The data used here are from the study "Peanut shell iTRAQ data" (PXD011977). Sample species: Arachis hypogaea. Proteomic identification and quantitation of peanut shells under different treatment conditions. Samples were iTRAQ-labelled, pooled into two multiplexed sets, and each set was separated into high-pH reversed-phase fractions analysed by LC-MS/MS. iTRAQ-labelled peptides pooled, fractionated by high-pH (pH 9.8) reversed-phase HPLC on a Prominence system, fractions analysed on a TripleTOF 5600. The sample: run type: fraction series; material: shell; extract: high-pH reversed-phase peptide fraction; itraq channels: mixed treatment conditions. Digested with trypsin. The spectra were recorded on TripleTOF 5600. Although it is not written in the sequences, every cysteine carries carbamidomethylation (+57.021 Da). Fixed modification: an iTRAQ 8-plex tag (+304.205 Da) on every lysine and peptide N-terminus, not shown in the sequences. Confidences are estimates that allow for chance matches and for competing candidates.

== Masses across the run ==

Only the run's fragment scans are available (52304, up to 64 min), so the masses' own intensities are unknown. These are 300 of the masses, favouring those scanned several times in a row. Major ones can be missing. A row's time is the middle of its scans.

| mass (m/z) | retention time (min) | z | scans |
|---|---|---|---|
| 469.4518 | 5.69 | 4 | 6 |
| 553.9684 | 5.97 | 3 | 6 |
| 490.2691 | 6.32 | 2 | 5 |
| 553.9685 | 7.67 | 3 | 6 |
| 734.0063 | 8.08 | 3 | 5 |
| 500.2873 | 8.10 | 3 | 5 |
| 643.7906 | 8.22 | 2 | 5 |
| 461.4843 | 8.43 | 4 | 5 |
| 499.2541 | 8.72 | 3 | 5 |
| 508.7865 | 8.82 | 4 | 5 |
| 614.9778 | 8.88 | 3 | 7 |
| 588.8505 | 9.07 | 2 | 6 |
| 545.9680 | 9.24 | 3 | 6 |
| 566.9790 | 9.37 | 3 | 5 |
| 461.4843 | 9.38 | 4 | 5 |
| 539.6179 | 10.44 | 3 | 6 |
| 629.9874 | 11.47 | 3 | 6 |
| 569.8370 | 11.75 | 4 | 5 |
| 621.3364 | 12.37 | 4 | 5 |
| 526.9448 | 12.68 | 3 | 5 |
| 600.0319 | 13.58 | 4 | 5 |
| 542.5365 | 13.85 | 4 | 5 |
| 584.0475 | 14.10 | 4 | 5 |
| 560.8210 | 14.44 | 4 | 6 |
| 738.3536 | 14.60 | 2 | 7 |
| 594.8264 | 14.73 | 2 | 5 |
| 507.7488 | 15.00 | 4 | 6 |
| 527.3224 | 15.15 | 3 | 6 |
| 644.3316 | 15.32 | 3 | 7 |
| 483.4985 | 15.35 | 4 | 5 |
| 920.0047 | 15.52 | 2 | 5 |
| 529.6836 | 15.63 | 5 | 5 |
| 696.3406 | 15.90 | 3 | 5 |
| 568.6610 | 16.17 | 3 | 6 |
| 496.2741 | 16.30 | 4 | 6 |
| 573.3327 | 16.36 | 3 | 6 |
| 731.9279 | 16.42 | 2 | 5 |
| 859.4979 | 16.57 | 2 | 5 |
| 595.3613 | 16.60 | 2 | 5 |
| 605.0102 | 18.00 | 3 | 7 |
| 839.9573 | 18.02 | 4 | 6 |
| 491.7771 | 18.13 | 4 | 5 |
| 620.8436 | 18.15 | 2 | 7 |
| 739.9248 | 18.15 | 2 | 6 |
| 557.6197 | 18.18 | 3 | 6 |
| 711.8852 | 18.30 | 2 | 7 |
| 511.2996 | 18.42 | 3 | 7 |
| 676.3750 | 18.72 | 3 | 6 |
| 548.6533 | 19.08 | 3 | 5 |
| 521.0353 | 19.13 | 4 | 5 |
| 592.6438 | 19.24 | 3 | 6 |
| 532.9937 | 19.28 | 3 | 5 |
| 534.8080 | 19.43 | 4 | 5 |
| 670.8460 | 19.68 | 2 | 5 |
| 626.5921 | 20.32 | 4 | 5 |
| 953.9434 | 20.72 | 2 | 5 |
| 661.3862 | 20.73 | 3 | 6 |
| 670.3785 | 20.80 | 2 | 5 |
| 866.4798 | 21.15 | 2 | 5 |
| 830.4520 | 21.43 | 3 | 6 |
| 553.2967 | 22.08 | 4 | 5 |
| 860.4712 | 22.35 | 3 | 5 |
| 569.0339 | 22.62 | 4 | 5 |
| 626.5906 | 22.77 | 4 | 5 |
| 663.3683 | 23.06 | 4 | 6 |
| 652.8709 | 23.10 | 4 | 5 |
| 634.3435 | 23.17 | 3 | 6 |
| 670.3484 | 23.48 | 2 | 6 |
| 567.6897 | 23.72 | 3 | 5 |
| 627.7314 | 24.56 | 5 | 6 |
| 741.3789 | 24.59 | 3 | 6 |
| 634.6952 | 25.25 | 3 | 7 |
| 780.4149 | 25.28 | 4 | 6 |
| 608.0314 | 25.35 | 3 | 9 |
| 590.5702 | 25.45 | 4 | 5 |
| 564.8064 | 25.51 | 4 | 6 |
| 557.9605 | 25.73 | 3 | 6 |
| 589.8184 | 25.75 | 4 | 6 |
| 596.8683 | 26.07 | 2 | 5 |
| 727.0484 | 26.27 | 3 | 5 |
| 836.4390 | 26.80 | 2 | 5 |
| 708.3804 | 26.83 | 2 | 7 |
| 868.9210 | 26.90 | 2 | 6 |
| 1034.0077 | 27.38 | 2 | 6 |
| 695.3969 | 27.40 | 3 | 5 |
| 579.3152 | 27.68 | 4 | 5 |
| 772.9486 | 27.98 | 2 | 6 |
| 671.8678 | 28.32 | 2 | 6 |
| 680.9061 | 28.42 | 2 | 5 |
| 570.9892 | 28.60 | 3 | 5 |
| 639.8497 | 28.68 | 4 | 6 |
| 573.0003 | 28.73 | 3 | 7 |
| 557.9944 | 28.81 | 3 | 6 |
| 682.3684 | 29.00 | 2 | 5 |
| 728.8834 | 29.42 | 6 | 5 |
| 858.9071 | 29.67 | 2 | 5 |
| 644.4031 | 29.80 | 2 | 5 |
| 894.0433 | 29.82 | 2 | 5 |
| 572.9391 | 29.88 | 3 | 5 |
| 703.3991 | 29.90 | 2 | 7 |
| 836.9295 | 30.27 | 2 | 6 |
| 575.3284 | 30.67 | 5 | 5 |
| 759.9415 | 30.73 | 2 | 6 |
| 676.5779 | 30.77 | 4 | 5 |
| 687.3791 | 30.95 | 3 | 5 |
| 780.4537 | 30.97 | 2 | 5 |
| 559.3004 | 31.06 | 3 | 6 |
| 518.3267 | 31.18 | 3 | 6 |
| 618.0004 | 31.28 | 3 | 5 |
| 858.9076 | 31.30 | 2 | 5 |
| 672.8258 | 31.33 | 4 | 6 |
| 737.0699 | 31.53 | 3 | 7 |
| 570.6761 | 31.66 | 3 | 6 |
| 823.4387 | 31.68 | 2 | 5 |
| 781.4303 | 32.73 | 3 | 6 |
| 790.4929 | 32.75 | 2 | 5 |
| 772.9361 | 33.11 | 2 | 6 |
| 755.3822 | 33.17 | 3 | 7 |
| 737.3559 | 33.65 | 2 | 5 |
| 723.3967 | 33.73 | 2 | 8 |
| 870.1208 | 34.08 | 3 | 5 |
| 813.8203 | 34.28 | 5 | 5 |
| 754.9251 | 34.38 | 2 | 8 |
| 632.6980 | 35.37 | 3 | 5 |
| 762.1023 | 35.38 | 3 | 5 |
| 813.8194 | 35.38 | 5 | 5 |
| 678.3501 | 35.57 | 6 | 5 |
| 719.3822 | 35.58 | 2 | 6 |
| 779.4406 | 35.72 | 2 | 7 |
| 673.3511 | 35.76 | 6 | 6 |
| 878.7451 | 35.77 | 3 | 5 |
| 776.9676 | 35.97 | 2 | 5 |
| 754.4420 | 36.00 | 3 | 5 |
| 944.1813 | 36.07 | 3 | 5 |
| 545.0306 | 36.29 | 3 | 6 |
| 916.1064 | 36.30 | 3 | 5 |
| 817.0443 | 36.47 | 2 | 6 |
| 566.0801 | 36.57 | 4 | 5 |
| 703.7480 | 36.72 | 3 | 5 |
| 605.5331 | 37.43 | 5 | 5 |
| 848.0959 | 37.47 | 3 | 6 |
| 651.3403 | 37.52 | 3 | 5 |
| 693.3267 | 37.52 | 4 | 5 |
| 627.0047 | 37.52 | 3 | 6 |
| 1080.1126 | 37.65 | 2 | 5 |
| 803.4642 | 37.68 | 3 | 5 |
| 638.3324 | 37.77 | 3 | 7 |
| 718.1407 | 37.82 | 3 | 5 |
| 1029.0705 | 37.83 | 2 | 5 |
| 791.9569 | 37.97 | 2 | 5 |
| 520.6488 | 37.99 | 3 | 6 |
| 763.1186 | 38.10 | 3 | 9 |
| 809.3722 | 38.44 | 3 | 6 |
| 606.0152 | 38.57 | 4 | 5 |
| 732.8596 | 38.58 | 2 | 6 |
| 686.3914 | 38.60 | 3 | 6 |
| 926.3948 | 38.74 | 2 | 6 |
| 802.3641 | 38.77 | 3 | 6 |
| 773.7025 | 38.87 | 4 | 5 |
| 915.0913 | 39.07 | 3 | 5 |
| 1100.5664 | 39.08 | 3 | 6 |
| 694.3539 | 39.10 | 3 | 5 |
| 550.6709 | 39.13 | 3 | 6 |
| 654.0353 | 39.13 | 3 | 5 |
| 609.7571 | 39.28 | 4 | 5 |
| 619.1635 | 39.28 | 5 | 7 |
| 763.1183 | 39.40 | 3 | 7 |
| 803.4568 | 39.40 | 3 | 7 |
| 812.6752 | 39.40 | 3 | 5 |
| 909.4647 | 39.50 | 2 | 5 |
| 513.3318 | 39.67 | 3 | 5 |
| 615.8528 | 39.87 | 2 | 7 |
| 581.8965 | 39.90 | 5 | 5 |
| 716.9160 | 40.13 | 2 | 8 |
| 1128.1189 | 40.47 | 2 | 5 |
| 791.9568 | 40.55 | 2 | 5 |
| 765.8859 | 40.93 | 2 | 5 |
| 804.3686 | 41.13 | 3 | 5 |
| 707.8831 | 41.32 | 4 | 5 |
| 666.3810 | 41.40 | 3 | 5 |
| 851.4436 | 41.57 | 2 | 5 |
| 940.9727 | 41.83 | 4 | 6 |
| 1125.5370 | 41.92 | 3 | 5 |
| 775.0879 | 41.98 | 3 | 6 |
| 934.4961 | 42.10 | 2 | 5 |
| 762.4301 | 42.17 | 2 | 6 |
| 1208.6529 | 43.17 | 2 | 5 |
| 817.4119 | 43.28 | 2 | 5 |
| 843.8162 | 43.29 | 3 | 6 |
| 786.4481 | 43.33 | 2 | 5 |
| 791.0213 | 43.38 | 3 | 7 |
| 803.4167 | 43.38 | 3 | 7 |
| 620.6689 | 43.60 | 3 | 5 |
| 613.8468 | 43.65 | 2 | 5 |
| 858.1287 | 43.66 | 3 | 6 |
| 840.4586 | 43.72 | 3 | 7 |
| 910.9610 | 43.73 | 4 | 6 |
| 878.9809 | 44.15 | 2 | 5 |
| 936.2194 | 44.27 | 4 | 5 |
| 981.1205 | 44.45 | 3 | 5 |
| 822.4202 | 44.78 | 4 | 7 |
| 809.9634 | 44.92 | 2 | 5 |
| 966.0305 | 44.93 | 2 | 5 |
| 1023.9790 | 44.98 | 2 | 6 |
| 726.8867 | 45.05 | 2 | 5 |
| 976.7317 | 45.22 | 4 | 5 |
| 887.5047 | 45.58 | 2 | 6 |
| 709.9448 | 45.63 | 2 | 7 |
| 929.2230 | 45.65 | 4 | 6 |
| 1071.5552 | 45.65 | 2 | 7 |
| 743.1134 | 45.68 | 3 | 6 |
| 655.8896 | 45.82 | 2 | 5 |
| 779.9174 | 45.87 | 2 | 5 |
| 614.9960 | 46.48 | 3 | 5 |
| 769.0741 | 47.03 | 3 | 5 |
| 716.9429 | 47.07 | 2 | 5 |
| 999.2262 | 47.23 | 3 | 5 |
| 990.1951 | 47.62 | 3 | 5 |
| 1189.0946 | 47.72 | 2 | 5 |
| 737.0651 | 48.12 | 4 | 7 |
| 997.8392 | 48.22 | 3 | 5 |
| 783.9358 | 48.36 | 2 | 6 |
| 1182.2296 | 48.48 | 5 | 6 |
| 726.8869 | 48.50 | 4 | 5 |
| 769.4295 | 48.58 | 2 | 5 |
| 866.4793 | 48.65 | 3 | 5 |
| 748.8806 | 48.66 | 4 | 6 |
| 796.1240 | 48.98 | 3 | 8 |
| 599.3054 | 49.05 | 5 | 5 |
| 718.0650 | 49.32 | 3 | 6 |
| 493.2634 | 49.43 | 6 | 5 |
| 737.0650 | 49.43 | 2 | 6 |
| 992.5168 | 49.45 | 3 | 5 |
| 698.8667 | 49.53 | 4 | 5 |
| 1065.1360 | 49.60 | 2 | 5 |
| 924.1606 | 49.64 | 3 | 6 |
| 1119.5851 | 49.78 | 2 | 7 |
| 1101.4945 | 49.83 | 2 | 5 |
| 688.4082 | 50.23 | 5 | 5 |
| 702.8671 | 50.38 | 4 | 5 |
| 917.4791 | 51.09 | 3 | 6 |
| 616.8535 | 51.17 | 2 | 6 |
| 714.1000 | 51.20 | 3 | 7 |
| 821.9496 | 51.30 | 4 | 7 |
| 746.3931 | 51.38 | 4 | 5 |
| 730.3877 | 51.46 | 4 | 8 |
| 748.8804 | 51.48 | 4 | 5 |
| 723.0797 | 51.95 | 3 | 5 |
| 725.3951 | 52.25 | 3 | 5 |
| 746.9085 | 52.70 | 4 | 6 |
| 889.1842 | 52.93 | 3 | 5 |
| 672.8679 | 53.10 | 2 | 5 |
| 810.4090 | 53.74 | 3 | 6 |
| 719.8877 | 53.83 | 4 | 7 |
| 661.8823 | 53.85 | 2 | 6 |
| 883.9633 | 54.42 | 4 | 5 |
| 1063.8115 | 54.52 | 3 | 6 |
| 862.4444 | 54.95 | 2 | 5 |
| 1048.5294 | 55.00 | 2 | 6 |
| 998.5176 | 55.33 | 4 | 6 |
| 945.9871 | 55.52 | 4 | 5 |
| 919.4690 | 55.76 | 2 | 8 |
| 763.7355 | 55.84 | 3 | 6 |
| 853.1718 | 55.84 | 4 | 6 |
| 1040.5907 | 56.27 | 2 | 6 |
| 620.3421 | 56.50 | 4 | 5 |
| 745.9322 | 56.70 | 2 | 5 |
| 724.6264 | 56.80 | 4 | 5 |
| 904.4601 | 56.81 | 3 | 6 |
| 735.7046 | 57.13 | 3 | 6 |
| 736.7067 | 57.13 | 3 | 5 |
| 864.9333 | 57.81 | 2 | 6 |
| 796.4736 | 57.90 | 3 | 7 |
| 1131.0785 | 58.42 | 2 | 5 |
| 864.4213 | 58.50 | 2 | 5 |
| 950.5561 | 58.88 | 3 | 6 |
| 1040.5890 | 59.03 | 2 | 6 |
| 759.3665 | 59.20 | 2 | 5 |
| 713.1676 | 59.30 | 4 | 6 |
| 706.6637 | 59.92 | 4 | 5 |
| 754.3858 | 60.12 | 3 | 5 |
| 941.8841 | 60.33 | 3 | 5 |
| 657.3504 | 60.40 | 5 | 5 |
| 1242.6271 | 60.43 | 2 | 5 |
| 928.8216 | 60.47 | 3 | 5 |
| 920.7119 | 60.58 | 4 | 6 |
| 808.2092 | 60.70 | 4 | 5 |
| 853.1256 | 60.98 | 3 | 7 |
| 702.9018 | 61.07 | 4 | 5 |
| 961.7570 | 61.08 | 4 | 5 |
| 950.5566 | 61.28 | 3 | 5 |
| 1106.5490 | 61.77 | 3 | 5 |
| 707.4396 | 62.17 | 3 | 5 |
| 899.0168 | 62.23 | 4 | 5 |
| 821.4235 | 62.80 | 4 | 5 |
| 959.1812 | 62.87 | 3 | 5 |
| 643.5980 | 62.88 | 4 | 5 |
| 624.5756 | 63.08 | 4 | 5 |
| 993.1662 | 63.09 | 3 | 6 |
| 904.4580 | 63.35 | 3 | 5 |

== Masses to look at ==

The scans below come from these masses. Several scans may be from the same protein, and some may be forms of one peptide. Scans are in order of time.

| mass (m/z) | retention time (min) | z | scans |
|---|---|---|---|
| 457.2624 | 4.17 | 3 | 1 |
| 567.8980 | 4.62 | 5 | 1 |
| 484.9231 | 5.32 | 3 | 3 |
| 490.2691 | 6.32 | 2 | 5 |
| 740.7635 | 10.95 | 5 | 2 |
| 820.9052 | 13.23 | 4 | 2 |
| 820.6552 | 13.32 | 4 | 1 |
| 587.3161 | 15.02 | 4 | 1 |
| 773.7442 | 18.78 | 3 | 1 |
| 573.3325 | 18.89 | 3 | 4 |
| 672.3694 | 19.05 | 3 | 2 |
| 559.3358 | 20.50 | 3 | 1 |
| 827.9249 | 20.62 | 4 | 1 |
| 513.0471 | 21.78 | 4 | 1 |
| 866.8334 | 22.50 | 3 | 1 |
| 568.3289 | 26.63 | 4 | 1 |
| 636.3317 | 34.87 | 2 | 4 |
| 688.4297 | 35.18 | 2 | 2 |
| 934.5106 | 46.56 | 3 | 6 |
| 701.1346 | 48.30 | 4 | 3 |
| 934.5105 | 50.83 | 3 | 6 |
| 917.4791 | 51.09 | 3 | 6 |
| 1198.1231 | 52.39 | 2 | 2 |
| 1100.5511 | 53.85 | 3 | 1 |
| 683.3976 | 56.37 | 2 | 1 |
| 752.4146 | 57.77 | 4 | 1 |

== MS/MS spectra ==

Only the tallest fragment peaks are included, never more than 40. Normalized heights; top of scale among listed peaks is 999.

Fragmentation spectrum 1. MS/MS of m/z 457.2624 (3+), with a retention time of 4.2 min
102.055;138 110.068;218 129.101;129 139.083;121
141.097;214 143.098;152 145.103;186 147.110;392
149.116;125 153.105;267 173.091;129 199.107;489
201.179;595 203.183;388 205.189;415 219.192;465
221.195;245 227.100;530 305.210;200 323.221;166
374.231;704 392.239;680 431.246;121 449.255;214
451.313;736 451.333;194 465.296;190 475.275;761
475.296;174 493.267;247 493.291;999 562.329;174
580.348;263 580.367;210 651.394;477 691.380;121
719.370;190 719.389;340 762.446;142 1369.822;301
Ion assignments:
m/z 451.313: y1
m/z 580.367: y2
m/z 651.394: y3
m/z 392.239: b1
m/z 493.291: b2
m/z 719.389: b4
m/z 475.275: b2-18
m/z 465.296: a2
m/z 102.055: immonium E
m/z 305.210: tag ion
Shortlist:
1) STPEAEK | 98%
Source protein: 16 kDa subunit of oxygen evolving system of photosystem II (Ahy_A02g009518, A0A445EH87)

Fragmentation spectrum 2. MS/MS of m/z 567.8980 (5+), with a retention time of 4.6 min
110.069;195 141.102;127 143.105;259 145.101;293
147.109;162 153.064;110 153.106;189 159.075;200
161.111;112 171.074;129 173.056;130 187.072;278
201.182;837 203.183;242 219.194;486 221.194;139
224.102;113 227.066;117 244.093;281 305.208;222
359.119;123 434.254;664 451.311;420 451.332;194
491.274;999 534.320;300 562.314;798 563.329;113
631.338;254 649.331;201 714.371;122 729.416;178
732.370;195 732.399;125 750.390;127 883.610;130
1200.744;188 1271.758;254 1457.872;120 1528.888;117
Ion assignments:
m/z 451.311: y1
m/z 883.610: y2
m/z 1200.744: y5
m/z 1271.758: y6
m/z 729.416: y8^2
m/z 1528.888: y9
m/z 434.254: b1
m/z 491.274: b2
m/z 562.314: b3
m/z 649.331: b4
m/z 750.390: b5
m/z 631.338: b4-18
m/z 732.370: b5-18
m/z 534.320: a3
m/z 159.075: int(AS)
m/z 173.056: int(GD)
m/z 187.072: int(DA)
m/z 244.093: int(DQ)
m/z 359.119: int(DQD)
m/z 305.208: tag ion
Shortlist:
1) EGASTAGDQDAAGEASTEKK | 99%
Source protein: Co-chaperone protein p23 (Ahy_A02g005066, A0A445E5M1)

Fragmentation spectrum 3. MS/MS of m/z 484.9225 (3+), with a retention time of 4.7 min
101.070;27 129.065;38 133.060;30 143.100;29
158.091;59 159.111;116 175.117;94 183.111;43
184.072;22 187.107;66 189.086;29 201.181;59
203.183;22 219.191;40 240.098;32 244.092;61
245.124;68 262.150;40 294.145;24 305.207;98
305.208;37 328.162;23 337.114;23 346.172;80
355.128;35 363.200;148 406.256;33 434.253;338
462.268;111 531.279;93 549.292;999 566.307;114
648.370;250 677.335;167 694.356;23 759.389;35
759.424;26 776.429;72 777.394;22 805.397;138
Ion assignments:
m/z 175.117: y1
m/z 262.150: y2
m/z 363.200: y3
m/z 462.268: y4
m/z 648.370: y6
m/z 776.429: y7
m/z 434.253: b1
m/z 549.292: b2
m/z 677.335: b3
m/z 805.397: b4
m/z 158.091: y1-17
m/z 245.124: y2-17
m/z 346.172: y3-17
m/z 759.389: y7-17
m/z 531.279: b2-18
m/z 406.256: a1
m/z 159.111: int(VS-28)
m/z 187.107: int(VS)
m/z 189.086: int(TS)
m/z 244.092: int(DQ)
m/z 101.070: immonium Q
Shortlist:
1) EDQQVSVTSR | 99%
Source protein: Heterogeneous nuclear ribonucleoprotein (Ahy_B09g098217, A0A444XQW6)

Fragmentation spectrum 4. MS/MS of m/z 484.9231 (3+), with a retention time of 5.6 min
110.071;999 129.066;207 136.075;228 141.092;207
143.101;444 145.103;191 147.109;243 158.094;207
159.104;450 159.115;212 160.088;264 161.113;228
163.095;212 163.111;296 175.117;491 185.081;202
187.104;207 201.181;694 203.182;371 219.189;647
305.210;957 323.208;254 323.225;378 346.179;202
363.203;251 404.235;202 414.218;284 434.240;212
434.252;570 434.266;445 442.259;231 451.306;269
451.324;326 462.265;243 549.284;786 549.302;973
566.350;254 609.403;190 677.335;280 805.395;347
Same precursor as scan 3. Shared peaks include that scan's b1, b2, b3, b4, y1, y3 and y4.
Ion assignments:
m/z 175.117: y1
m/z 363.203: y3
m/z 462.265: y4
m/z 549.302: y5
m/z 434.252: b1
m/z 549.284: b2
m/z 677.335: b3
m/z 805.395: b4
m/z 158.094: y1-17
m/z 346.179: y3-17
m/z 305.210: tag ion
Shortlist:
1) EDQQVSVTSR | 99%
Source protein: Heterogeneous nuclear ribonucleoprotein (Ahy_B09g098217, A0A444XQW6)

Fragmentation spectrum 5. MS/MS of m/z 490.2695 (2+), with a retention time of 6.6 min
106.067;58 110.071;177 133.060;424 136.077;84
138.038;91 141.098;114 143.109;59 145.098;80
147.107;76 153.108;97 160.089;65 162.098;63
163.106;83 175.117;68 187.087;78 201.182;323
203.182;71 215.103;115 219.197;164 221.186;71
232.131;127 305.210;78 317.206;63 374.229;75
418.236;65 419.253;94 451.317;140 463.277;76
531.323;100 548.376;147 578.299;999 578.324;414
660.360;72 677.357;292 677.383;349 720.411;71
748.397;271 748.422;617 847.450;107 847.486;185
Ion assignments:
m/z 133.060: y1
m/z 232.131: y2
m/z 463.277: b2
m/z 578.299: b3
m/z 677.383: b4
m/z 748.422: b5
m/z 847.486: b6
m/z 215.103: y2-17
Shortlist:
1) SADVAVN | 95%
Source protein: histone acetyltransferase (Ahy_A03g011405, A0A445DQM7)

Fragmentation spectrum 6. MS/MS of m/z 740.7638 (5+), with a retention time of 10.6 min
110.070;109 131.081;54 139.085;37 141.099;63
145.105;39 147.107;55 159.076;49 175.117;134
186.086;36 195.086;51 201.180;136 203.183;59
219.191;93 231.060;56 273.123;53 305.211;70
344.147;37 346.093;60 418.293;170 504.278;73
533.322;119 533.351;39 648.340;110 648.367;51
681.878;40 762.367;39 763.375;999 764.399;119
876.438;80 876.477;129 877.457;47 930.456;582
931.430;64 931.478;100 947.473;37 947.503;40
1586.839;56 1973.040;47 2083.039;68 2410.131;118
Ion assignments:
m/z 175.117: y1
m/z 504.278: y4
m/z 762.367: y6
m/z 930.456: y8
m/z 681.878: y9^2
m/z 1586.839: y11
m/z 2410.131: y18
m/z 418.293: b1
m/z 533.322: b2
m/z 648.340: b3
m/z 763.375: b4
m/z 876.477: b5
m/z 947.503: b6
m/z 2083.039: y15-18
m/z 131.081: int(AS-28)
m/z 159.076: int(AS)
m/z 186.086: int(AN)
m/z 195.086: int(GH)
m/z 231.060: int(DD)
m/z 344.147: int(DDL)
m/z 110.070: immonium H
m/z 305.211: tag ion
Shortlist:
1) LDDDLASANAN(+0.98)GHQEEQSHKPAEETVER | 60%
2) LDDDLASANANGHQEEQSHKPAEETVER with an M+1 precursor | 10%
3) LDDDLASAN(+0.98)ANGHQEEQSHKPAEETVER | 5%
4) another sequence or form | 25%
Source protein: K Homology domain-containing protein (Ahy_A05g024797, A0A445D6N7), if the peptide is right

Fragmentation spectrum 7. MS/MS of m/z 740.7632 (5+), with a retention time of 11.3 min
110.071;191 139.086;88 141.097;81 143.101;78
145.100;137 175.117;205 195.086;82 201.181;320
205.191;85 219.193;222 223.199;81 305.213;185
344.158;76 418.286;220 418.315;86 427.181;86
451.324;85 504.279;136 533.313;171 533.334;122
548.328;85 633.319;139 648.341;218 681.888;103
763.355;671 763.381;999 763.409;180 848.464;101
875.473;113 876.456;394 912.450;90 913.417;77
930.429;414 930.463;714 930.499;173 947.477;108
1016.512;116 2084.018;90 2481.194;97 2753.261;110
Ion assignments:
m/z 175.117: y1
m/z 504.279: y4
m/z 633.319: y5
m/z 930.463: y8
m/z 681.888: y9^2
m/z 2481.194: y19
m/z 2753.261: y22
m/z 533.313: b2
m/z 648.341: b3
m/z 763.381: b4
m/z 876.456: b5
m/z 912.450: y8-18
m/z 913.417: y8-17
m/z 2084.018: y15-17
m/z 1016.512: b7-18
m/z 848.464: a5
m/z 195.086: int(GH)
m/z 344.158: int(ASAN)
m/z 427.181: int(PAEE)
m/z 110.071: immonium H
m/z 305.213: tag ion
Shortlist:
1) LDDDLASANAN(+0.98)GHQEEQSHKPAEETVER | 70%
2) LDDDLASANANGHQEEQSHKPAEETVER with an M+1 precursor | 10%
3) LDDDLASAN(+0.98)ANGHQEEQSHKPAEETVER | 5%
4) another sequence or form | 15%
Deamidation and a 13C precursor both add about 1 Da.
Source protein: K Homology domain-containing protein (Ahy_A05g024797, A0A445D6N7)

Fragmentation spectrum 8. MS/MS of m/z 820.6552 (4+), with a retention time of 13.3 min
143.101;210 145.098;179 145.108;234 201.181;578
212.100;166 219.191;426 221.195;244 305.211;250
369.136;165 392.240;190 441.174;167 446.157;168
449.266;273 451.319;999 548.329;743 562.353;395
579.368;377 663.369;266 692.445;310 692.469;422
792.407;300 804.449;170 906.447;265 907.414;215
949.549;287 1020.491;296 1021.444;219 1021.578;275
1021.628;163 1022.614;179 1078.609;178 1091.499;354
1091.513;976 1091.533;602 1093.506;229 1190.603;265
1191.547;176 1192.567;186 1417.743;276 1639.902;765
Ion assignments:
m/z 451.319: y1
m/z 579.368: y2
m/z 692.469: y3
m/z 949.549: y5
m/z 1078.609: y6
m/z 392.240: b1
m/z 449.266: b2
m/z 548.329: b3
m/z 906.447: b6
m/z 1020.491: b7
m/z 1091.533: b8
m/z 1190.603: b9
m/z 1417.743: b11
m/z 562.353: y2-17
m/z 305.211: tag ion
Shortlist:
1) SGVNEDNAVQVDDSQPNQEEQLQK | 99%
Source protein: histone acetyltransferase (Ahy_A03g011405, A0A445DQM7)

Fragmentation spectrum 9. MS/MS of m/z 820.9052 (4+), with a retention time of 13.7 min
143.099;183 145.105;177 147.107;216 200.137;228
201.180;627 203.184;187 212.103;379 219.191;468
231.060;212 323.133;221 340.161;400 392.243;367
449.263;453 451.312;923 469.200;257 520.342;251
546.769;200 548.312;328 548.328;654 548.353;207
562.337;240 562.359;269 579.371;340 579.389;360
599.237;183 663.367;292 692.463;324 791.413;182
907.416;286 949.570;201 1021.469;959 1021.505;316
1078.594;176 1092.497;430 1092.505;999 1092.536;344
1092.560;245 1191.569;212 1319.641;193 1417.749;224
Relative to scan 8, this peptide measures about 1.00 Da heavier. The peaks in common include that scan's b1, b2, b3, y1, y2, y3, y5 and y6. Moved by the same mass: scan 8's b7 to 1021.469.
Ion assignments:
m/z 451.312: y1
m/z 579.371: y2
m/z 692.463: y3
m/z 949.570: y5
m/z 1078.594: y6
m/z 1417.749: y9
m/z 392.243: b1
m/z 449.263: b2
m/z 548.328: b3
m/z 663.367: b4
m/z 907.416: b6
m/z 1021.469: b7
m/z 1092.505: b8
m/z 1191.569: b9
m/z 1319.641: b10
m/z 562.359: y2-17
m/z 520.342: a3
m/z 212.103: int(PN)
m/z 231.060: int(DD)
m/z 340.161: int(QPN)
m/z 469.200: int(PNQE)
Shortlist:
1) SGVN(+0.98)EDNAVQVDDSQPNQEEQLQK | 60%
2) SGVNEDN(+0.98)AVQVDDSQPNQEEQLQK | 35%
Positional isomers that this scan does not fully resolve.
Source protein: histone acetyltransferase (Ahy_A03g011405, A0A445DQM7)

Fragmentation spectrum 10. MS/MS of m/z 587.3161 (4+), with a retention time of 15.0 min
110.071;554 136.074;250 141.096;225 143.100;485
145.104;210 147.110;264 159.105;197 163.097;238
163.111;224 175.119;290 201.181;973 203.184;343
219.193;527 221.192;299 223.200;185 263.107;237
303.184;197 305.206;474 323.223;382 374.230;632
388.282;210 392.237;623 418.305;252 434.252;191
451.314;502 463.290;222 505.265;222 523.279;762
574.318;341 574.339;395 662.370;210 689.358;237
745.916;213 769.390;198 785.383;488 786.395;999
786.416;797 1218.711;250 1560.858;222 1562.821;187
Ion assignments:
m/z 175.119: y1
m/z 574.339: y6
m/z 689.358: y7
m/z 786.416: y8
m/z 1218.711: y9
m/z 745.916: y12^2
m/z 523.279: b2
m/z 785.383: b4
m/z 769.390: y8-17
Shortlist:
1) SMFDAGSQKPDSIAGAR | 99%
Source protein: Ninja-family protein (Ahy_B05g074775, A0A444YZT2)

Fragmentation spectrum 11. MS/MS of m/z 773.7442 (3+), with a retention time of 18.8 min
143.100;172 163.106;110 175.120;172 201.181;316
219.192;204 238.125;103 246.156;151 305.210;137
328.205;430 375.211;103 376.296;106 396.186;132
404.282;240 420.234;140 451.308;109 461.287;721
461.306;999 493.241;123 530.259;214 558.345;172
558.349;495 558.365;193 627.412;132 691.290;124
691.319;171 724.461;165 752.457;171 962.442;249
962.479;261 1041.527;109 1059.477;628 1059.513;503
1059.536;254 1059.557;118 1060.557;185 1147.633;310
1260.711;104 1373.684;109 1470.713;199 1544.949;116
Ion assignments:
m/z 175.120: y1
m/z 246.156: y2
m/z 691.290: y6
m/z 962.442: y9
m/z 1059.513: y10
m/z 530.259: y10^2
m/z 1373.684: y14
m/z 1470.713: y15
m/z 404.282: b1
m/z 461.306: b2
m/z 558.349: b3
m/z 752.457: b5
m/z 1147.633: b10
m/z 1260.711: b11
m/z 724.461: a5
m/z 396.186: int(PPSGG)
m/z 493.241: int(PPPSGG)
m/z 305.210: tag ion
Shortlist:
1) VGPPPPPSGGLPGTLNSDEAR | 99%
Source protein: 16 kDa subunit of oxygen evolving system of photosystem II (Ahy_A02g009518, A0A445EH87)

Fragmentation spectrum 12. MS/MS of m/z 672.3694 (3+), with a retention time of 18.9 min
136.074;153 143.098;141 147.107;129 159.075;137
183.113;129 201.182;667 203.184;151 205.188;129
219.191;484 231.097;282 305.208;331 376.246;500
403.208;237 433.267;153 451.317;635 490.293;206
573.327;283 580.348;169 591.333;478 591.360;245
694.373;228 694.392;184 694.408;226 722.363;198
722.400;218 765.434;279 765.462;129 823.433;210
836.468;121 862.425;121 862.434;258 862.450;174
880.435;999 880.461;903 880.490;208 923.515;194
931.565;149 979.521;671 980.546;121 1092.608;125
Ion assignments:
m/z 451.317: y1
m/z 694.408: y3
m/z 765.434: y4
m/z 836.468: y5
m/z 923.515: y6
m/z 376.246: b1
m/z 433.267: b2
m/z 490.293: b3
m/z 591.333: b4
m/z 823.433: b6
m/z 880.461: b7
m/z 979.521: b8
m/z 1092.608: b9
m/z 573.327: b4-18
m/z 862.434: b7-18
m/z 159.075: int(GT)
Shortlist:
1) AGGTMTGVLSAANEK | 99%
Source protein: 1-deoxy-D-xylulose-5-phosphate reductoisomerase (Ahy_A01g001970, A0A445EQ23)

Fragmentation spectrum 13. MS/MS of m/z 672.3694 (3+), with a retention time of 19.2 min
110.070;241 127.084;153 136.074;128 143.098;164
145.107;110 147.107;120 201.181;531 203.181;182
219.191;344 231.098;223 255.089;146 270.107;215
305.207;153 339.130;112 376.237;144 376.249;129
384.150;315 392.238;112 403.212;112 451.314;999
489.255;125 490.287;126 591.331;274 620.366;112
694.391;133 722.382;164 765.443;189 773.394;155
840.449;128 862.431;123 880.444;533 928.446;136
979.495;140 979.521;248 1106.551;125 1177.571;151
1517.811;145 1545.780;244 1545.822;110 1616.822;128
The same precursor as scan 12 and at about the same time. Shared peaks include scan 12's b1, b3, b4, b7, b8, y1 and y4.
Ion assignments:
m/z 451.314: y1
m/z 694.391: y3
m/z 765.443: y4
m/z 376.249: b1
m/z 490.287: b3
m/z 591.331: b4
m/z 722.382: b5
m/z 880.444: b7
m/z 979.521: b8
m/z 862.431: b7-18
Shortlist:
1) AGGTMTGVLSAANEK | 99%
Source protein: 1-deoxy-D-xylulose-5-phosphate reductoisomerase (Ahy_A01g001970, A0A445EQ23)

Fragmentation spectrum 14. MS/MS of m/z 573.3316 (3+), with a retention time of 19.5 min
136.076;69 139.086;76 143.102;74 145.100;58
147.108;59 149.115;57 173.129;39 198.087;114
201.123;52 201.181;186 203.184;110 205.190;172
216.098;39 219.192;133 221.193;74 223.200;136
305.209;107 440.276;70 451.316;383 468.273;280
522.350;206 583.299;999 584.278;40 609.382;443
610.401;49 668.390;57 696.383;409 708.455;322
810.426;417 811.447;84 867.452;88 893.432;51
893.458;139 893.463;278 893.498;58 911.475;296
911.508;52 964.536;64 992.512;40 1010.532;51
Ion assignments:
m/z 451.316: y1
m/z 522.350: y2
m/z 609.382: y3
m/z 708.455: y4
m/z 468.273: b1
m/z 583.299: b2
m/z 696.383: b3
m/z 810.426: b4
m/z 911.475: b5
m/z 1010.532: b6
m/z 893.463: b5-18
m/z 440.276: a1
m/z 668.390: a3
m/z 173.129: int(TV-28)
m/z 198.087: int(NT-18)
m/z 201.123: int(TV)
m/z 216.098: int(NT)
m/z 136.076: immonium Y
m/z 305.209: tag ion
Shortlist:
1) YDLNTVVSAK | 99%
Source protein: 16 kDa subunit of oxygen evolving system of photosystem II (Ahy_A02g009518, A0A445EH87)

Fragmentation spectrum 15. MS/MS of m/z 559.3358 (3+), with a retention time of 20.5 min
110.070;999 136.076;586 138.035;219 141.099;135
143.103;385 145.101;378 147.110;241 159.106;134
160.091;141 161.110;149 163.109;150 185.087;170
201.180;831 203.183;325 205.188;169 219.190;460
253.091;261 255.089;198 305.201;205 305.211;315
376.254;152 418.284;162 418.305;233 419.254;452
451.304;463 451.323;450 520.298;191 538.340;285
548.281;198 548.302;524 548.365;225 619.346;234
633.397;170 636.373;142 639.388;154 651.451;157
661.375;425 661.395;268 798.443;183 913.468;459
Ion assignments: nothing assigned
Shortlist: unassigned

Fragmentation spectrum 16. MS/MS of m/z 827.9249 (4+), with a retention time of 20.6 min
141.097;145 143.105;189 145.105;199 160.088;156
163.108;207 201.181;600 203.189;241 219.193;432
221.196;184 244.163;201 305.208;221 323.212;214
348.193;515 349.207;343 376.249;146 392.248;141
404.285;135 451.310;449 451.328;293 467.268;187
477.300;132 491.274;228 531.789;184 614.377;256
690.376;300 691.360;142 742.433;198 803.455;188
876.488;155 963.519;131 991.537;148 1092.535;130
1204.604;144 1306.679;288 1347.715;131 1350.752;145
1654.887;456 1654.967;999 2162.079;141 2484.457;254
Ion assignments:
m/z 451.310: y1
m/z 376.249: b1
m/z 491.274: b2
Shortlist:
1) ADSNVCKYTNATPEPSEWPTK with an M+1 precursor | 30%
2) SERLNSGVMVVEPSETLFNDMMSK | 10%
3) IEDDITRLSGGGDWHM(+15.99)AYIIMYK | 10%
4) another sequence or form | 50%
The fragments do not clearly separate these candidates.

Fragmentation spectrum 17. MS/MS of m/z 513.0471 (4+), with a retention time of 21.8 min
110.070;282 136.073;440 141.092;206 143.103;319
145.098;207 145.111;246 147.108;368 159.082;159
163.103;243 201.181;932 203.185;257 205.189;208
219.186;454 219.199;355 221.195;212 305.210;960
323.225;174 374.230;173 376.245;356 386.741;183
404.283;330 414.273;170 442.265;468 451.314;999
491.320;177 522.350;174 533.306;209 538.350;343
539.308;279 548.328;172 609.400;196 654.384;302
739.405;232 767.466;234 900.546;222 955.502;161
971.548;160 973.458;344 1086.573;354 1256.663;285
Ion assignments:
m/z 451.314: y1
m/z 538.350: y2
m/z 442.265: b1
m/z 1086.573: b7
m/z 1256.663: b9
m/z 739.405: b4-18
m/z 414.273: a1
m/z 110.070: immonium H
m/z 305.210: tag ion
Shortlist:
1) HIDSN(+0.98)TLLGIAASK | 45%
2) another sequence or form | 55%
Source protein: Strictosidine synthase conserved region domain-containing protein (Ahy_B03g065337, A0A445A1E3), if the peptide is right

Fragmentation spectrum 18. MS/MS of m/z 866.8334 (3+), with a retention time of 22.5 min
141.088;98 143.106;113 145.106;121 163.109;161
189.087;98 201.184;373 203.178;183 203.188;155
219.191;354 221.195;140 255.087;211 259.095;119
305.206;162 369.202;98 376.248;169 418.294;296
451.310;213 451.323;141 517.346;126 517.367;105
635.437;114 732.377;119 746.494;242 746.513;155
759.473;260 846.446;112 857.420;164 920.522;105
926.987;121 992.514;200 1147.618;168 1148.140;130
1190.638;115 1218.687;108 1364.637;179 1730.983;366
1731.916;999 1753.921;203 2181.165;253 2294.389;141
Ion assignments:
m/z 451.323: y1
m/z 746.513: y4
m/z 920.522: y15^2
m/z 418.294: b1
m/z 517.367: b2
m/z 1753.921: b14
Shortlist:
1) LVLEPPRGDASANEVPVVK | 90%
Source protein: Uncharacterized protein (Ahy_A03g010635, A0A445DN07)

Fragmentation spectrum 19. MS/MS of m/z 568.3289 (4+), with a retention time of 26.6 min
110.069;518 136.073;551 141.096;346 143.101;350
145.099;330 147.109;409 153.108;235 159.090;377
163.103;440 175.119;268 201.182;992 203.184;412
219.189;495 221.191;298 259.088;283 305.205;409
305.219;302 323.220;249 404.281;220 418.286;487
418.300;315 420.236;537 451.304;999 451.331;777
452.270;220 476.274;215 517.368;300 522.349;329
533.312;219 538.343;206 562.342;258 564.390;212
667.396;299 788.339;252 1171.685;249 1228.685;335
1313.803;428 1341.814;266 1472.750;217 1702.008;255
Ion assignments:
m/z 538.343: y2
m/z 667.396: y3
m/z 404.281: b1
Shortlist:
1) VALQNIFAETLVESK | 45%
2) LDGSTKTEERGSLLR | 10%
3) another sequence or form | 45%
The fragments do not clearly separate these candidates.
Source protein: histone acetyltransferase (Ahy_A03g011405, A0A445DQM7), if the peptide is right

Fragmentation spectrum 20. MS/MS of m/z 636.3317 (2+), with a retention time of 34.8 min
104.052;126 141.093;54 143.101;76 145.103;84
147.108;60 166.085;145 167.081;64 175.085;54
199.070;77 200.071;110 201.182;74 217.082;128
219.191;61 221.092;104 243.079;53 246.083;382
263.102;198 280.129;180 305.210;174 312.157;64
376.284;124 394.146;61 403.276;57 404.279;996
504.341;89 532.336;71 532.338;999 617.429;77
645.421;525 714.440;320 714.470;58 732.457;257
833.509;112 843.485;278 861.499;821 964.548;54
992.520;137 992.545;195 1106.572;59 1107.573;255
Ion assignments:
m/z 166.085: y1
m/z 280.129: y2
m/z 404.279: b1
m/z 532.338: b2
m/z 645.421: b3
m/z 732.457: b4
m/z 861.499: b5
m/z 992.545: b6
m/z 1106.572: b7
m/z 263.102: y2-17
m/z 394.146: y3-17
m/z 714.440: b4-18
m/z 843.485: b5-18
m/z 376.284: a1
m/z 504.341: a2
m/z 617.429: a3
m/z 964.548: a6
m/z 199.070: int(SE-18)
m/z 217.082: int(SE)
m/z 104.052: immonium M
m/z 305.210: tag ion
Shortlist:
1) VQLSEMNF | 99%
Source protein: Cytochrome f (petA, A0A191UJ85)

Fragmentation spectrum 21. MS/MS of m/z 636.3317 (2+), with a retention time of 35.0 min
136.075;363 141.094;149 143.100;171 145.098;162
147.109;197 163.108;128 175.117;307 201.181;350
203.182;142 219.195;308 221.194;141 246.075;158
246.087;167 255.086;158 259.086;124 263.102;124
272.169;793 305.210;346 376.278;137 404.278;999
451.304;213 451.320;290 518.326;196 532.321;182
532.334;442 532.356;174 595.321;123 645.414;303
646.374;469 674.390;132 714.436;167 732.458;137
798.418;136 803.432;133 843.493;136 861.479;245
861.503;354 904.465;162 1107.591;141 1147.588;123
Same precursor as scan 20 and at about the same time. Recurring here: that scan's b1, b2, b3, b4 and b5.
Ion assignments:
m/z 404.278: b1
m/z 532.334: b2
m/z 645.414: b3
m/z 732.458: b4
m/z 861.503: b5
m/z 263.102: y2-17
m/z 714.436: b4-18
m/z 843.493: b5-18
m/z 376.278: a1
m/z 305.210: tag ion
Shortlist:
1) VQLSEMNF | 98%
Source protein: Cytochrome f (petA, A0A191UJ85)

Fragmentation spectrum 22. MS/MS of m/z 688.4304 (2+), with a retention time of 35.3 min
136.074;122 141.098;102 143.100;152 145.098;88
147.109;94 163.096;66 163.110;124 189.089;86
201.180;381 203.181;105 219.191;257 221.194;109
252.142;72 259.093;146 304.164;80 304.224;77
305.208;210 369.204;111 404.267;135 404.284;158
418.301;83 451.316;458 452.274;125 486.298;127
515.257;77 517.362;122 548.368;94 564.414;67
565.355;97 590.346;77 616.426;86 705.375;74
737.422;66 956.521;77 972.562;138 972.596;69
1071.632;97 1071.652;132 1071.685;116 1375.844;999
Ion assignments:
m/z 451.316: y1
m/z 972.596: y6
m/z 404.284: b1
Shortlist:
1) VFGGLFK | 50%
2) another sequence or form | 50%
Source protein: NAD(P)-binding domain-containing protein (Ahy_B03g068348, A0A445A9P7), if the peptide is right
Looks chimeric with: DGIDYAAVTVQLPGGER/3 at m/z 689.03, with y2 304.164, y5 515.257, b3 590.346, b4 705.375, y9 956.521

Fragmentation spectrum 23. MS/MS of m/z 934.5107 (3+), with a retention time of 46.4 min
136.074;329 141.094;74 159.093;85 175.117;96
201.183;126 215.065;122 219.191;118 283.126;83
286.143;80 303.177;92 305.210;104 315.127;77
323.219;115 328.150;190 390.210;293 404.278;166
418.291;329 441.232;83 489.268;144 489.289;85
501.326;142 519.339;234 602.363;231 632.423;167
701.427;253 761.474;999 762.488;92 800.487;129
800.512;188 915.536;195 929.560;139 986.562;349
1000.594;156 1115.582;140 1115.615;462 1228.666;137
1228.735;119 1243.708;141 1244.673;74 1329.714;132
Ion assignments:
m/z 175.117: y1
m/z 303.177: y3
m/z 390.210: y4
m/z 602.363: y6
m/z 701.427: y7
m/z 800.487: y8
m/z 915.536: y9
m/z 986.562: y10
m/z 1115.615: y11
m/z 1228.666: y12
m/z 1329.714: y13
m/z 418.291: b1
m/z 519.339: b2
m/z 632.423: b3
m/z 761.474: b4
m/z 929.560: b6
m/z 1000.594: b7
m/z 1243.708: b10
m/z 501.326: b2-18
m/z 315.127: int(GEQ)
m/z 441.232: int(TLEP)
m/z 305.210: tag ion
Shortlist:
1) LTLEPAAGGEQTTLEADVVLVSAGR | 99%
Source protein: Dihydrolipoyl dehydrogenase (Ahy_B01g055422, A0A445AW73)

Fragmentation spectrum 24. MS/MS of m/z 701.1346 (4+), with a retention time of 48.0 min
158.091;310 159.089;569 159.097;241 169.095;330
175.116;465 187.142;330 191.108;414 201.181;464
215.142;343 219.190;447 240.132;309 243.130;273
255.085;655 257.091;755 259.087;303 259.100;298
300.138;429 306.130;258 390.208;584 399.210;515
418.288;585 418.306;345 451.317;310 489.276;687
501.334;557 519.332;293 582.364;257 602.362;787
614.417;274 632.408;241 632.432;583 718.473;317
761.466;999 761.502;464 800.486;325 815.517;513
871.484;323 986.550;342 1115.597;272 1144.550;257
The same neutral mass as scan 23, at another charge, but 2 min later. Shared peaks include that scan's b3, b4, y1, y4, y6, y8, y10 and y11.
Ion assignments:
m/z 175.116: y1
m/z 390.208: y4
m/z 489.276: y5
m/z 602.362: y6
m/z 800.486: y8
m/z 986.550: y10
m/z 1115.597: y11
m/z 418.288: b1
m/z 519.332: b2
m/z 632.432: b3
m/z 761.466: b4
m/z 158.091: y1-17
m/z 501.334: b2-18
m/z 614.417: b3-18
m/z 240.132: int(PAA)
Shortlist:
1) LTLEPAAGGEQTTLEADVVLVSAGR | 90%
Source protein: Dihydrolipoyl dehydrogenase (Ahy_B01g055422, A0A445AW73)

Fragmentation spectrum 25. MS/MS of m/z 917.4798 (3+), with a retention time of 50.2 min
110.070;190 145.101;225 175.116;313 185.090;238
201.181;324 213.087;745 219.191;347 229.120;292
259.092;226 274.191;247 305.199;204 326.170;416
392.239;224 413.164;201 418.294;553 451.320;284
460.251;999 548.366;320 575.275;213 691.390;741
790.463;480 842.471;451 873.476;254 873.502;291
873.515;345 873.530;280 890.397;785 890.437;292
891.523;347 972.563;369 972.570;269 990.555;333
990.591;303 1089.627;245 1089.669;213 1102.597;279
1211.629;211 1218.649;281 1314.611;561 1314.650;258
Ion assignments:
m/z 175.116: y1
m/z 274.191: y2
m/z 460.251: y4
m/z 575.275: y5
m/z 890.397: y8
m/z 1314.650: y12
m/z 418.294: b1
m/z 691.390: b4
m/z 790.463: b5
m/z 891.523: b6
m/z 990.591: b7
m/z 1089.627: b8
m/z 873.502: b6-18
m/z 972.570: b7-18
m/z 185.090: int(PS)
m/z 213.087: int(PD)
m/z 326.170: int(PDI)
Shortlist:
1) IGSEVTVVEFAPDIVPSMDGEVR | 99%
Source protein: Dihydrolipoyl dehydrogenase (Ahy_B01g055422, A0A445AW73)

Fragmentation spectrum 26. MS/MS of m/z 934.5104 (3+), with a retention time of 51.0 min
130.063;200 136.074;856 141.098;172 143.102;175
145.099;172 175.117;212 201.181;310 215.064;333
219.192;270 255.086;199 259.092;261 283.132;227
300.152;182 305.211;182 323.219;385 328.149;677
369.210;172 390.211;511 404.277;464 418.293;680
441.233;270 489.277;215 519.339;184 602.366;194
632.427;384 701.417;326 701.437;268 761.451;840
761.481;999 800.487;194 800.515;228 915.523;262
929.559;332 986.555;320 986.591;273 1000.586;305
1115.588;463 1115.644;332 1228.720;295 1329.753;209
Same neutral mass as scan 24, at another charge, but 3 min later. The peaks in common include scan 24's b4, y1, y4, y5, y6, y8, y10 and y11.
Ion assignments:
m/z 175.117: y1
m/z 390.211: y4
m/z 489.277: y5
m/z 602.366: y6
m/z 701.437: y7
m/z 800.487: y8
m/z 915.523: y9
m/z 986.555: y10
m/z 1115.588: y11
m/z 1329.753: y13
m/z 418.293: b1
m/z 519.339: b2
m/z 632.427: b3
m/z 761.481: b4
m/z 929.559: b6
m/z 1000.586: b7
m/z 441.233: int(TLEP)
m/z 305.211: tag ion
Shortlist:
1) LTLEPAAGGEQTTLEADVVLVSAGR | 99%
Source protein: Dihydrolipoyl dehydrogenase (Ahy_B01g055422, A0A445AW73)

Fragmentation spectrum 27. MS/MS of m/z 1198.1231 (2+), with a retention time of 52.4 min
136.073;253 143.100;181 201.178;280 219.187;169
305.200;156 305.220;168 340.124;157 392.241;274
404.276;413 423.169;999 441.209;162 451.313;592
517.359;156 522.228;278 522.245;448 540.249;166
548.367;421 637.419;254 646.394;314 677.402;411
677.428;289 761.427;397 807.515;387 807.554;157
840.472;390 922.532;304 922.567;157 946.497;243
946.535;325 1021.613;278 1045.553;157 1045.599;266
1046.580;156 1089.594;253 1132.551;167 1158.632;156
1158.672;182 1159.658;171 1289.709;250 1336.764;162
Ion assignments:
m/z 451.313: y1
m/z 548.367: y2
m/z 677.402: y3
m/z 404.276: b1
m/z 761.427: b4
Shortlist:
1) VDLESAVTEDGEPAEPK with an M+1 precursor | 65%
2) another sequence or form | 35%
Source protein: K Homology domain-containing protein (Ahy_A05g024797, A0A445D6N7), if the peptide is right

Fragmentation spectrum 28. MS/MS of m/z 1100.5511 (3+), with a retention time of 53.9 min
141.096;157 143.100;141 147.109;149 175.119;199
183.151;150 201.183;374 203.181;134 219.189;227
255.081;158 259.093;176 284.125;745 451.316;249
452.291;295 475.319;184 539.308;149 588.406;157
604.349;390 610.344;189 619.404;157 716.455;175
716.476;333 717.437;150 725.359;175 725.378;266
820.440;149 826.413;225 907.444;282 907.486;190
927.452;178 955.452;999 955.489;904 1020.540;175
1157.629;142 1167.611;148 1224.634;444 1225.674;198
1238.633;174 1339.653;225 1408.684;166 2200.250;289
Ion assignments:
m/z 175.119: y1
m/z 604.349: y6
m/z 907.444: y9
m/z 1020.540: y10
m/z 1167.611: y11
m/z 1224.634: y12
m/z 1339.653: y13
m/z 539.308: b2
m/z 610.344: b3
m/z 725.378: b4
m/z 826.413: b5
m/z 955.452: b6
m/z 1408.684: b11
m/z 284.125: int(PAD)
Shortlist:
1) FSADTEPADAVNIDPLDGFLSSEGSATLR | 90%
Source protein: Thioredoxin domain-containing protein (Ahy_B06g080930, A0A444YJP9)

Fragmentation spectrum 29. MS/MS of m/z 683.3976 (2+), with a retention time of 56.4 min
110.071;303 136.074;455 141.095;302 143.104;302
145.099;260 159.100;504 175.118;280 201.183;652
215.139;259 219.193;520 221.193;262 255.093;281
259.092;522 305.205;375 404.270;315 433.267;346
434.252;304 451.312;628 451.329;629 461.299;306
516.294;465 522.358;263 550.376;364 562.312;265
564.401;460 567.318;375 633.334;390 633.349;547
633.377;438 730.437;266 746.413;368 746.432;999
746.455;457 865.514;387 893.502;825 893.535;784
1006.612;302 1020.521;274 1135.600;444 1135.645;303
Ion assignments:
m/z 433.267: b1
m/z 562.312: b2
m/z 633.349: b3
m/z 746.432: b4
m/z 893.502: b5
Shortlist:
1) QEALFLELV | 99%
Source protein: UBX domain-containing protein (Ahy_B05g079185, A0A444Z952)

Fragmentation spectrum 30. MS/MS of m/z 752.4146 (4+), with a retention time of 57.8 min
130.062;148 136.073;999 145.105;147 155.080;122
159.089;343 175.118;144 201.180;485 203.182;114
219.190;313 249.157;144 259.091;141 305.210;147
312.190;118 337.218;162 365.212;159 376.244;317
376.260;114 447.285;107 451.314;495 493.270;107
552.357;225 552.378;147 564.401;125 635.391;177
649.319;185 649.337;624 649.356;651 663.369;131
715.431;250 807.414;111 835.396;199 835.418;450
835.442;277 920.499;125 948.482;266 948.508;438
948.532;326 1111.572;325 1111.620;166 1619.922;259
Ion assignments:
m/z 451.314: y1
m/z 552.357: y2
m/z 715.431: y3
m/z 1619.922: y12
m/z 948.532: y14^2
m/z 376.244: b1
m/z 447.285: b2
m/z 649.337: b4
m/z 835.418: b5
m/z 948.508: b6
m/z 1111.572: b7
m/z 155.080: int(PG)
m/z 365.212: int(PPGI)
m/z 493.270: int(PPGIQ)
m/z 136.073: immonium Y
m/z 159.089: immonium W
m/z 305.210: tag ion
Shortlist:
1) AASDWLYIYPPGIQGLLEYTK | 99%
Source protein: Beta-glucosidase (BG24, A0A3Q8VJR0)

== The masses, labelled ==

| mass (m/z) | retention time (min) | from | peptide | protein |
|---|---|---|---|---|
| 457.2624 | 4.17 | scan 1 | STPEAEK | 16 kDa subunit of oxygen evolving system of photosystem II (A0A445EH87) |
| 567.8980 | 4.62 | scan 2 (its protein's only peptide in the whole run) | EGASTAGDQDAAGEASTEKK | Co-chaperone protein p23 (A0A445E5M1) (rests on one peptide) |
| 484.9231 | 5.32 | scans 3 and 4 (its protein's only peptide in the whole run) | EDQQVSVTSR | Heterogeneous nuclear ribonucleoprotein (A0A444XQW6) (rests on one peptide) |
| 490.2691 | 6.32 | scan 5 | SADVAVN | histone acetyltransferase (A0A445DQM7) |
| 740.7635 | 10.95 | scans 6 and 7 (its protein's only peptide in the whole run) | LDDDLASANAN(+0.98)GHQEEQSHKPAEETVER (uncertain) | K Homology domain-containing protein (A0A445D6N7) (rests on one peptide) |
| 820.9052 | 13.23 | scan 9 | SGVN(+0.98)EDNAVQVDDSQPNQEEQLQK (site uncertain) | histone acetyltransferase (A0A445DQM7) |
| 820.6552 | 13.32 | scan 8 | SGVNEDNAVQVDDSQPNQEEQLQK | histone acetyltransferase (A0A445DQM7) |
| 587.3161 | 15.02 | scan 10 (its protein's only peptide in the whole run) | SMFDAGSQKPDSIAGAR | Ninja-family protein (A0A444YZT2) (rests on one peptide) |
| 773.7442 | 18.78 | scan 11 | VGPPPPPSGGLPGTLNSDEAR | 16 kDa subunit of oxygen evolving system of photosystem II (A0A445EH87) |
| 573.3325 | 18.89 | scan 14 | YDLNTVVSAK | 16 kDa subunit of oxygen evolving system of photosystem II (A0A445EH87) |
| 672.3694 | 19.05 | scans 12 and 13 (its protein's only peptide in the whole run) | AGGTMTGVLSAANEK | 1-deoxy-D-xylulose-5-phosphate reductoisomerase (A0A445EQ23) (rests on one peptide) |
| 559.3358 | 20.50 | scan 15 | unknown | - |
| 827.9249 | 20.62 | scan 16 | ADSNVCKYTNATPEPSEWPTK with an M+1 precursor (only a guess) | - |
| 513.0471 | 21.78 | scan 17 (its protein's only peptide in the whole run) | HIDSN(+0.98)TLLGIAASK (only a guess) | Strictosidine synthase conserved region domain-containing protein (A0A445A1E3), if the peptide is right (rests on one peptide) |
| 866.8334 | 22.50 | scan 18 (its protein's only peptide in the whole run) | LVLEPPRGDASANEVPVVK | Uncharacterized protein (A0A445DN07) (rests on one peptide) |
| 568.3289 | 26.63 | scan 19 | VALQNIFAETLVESK (only a guess) | histone acetyltransferase (A0A445DQM7), if the peptide is right |
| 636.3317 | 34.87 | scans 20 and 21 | VQLSEMNF | petA |
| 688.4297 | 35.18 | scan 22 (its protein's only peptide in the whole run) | VFGGLFK (only a guess) | NAD(P)-binding domain-containing protein (A0A445A9P7), if the peptide is right (rests on one peptide) |
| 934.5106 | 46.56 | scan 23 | LTLEPAAGGEQTTLEADVVLVSAGR | Dihydrolipoyl dehydrogenase (A0A445AW73) |
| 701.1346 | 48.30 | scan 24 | LTLEPAAGGEQTTLEADVVLVSAGR | Dihydrolipoyl dehydrogenase (A0A445AW73) |
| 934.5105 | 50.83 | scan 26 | LTLEPAAGGEQTTLEADVVLVSAGR | Dihydrolipoyl dehydrogenase (A0A445AW73) |
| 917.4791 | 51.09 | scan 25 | IGSEVTVVEFAPDIVPSMDGEVR | Dihydrolipoyl dehydrogenase (A0A445AW73) |
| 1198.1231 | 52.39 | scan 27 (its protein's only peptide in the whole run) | VDLESAVTEDGEPAEPK with an M+1 precursor (uncertain) | K Homology domain-containing protein (A0A445D6N7), if the peptide is right (rests on one peptide) |
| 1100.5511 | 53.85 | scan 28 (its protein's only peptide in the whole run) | FSADTEPADAVNIDPLDGFLSSEGSATLR | Thioredoxin domain-containing protein (A0A444YJP9) (rests on one peptide) |
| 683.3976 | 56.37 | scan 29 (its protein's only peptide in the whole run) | QEALFLELV | UBX domain-containing protein (A0A444Z952) (rests on one peptide) |
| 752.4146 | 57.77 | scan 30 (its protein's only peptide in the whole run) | AASDWLYIYPPGIQGLLEYTK | BG24 (rests on one peptide) |

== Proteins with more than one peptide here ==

- Scans 1, 11 and 14: 3 peptides of 16 kDa subunit of oxygen evolving system of photosystem II (Ahy_A02g009518, A0A445EH87). These scans cover residues 95-115, 174-183 and 213-219 of its 236 residues.
- Scans 5, 8 and 9: 2 peptides of histone acetyltransferase (Ahy_A03g011405, A0A445DQM7). These scans cover residues 423-446 and 468-474 of its 474 residues. Scan 19 may belong here too.
- Scans 23, 24, 25 and 26: 2 peptides of Dihydrolipoyl dehydrogenase (Ahy_B01g055422, A0A445AW73). These scans cover residues 238-260 and 292-316 of its 509 residues.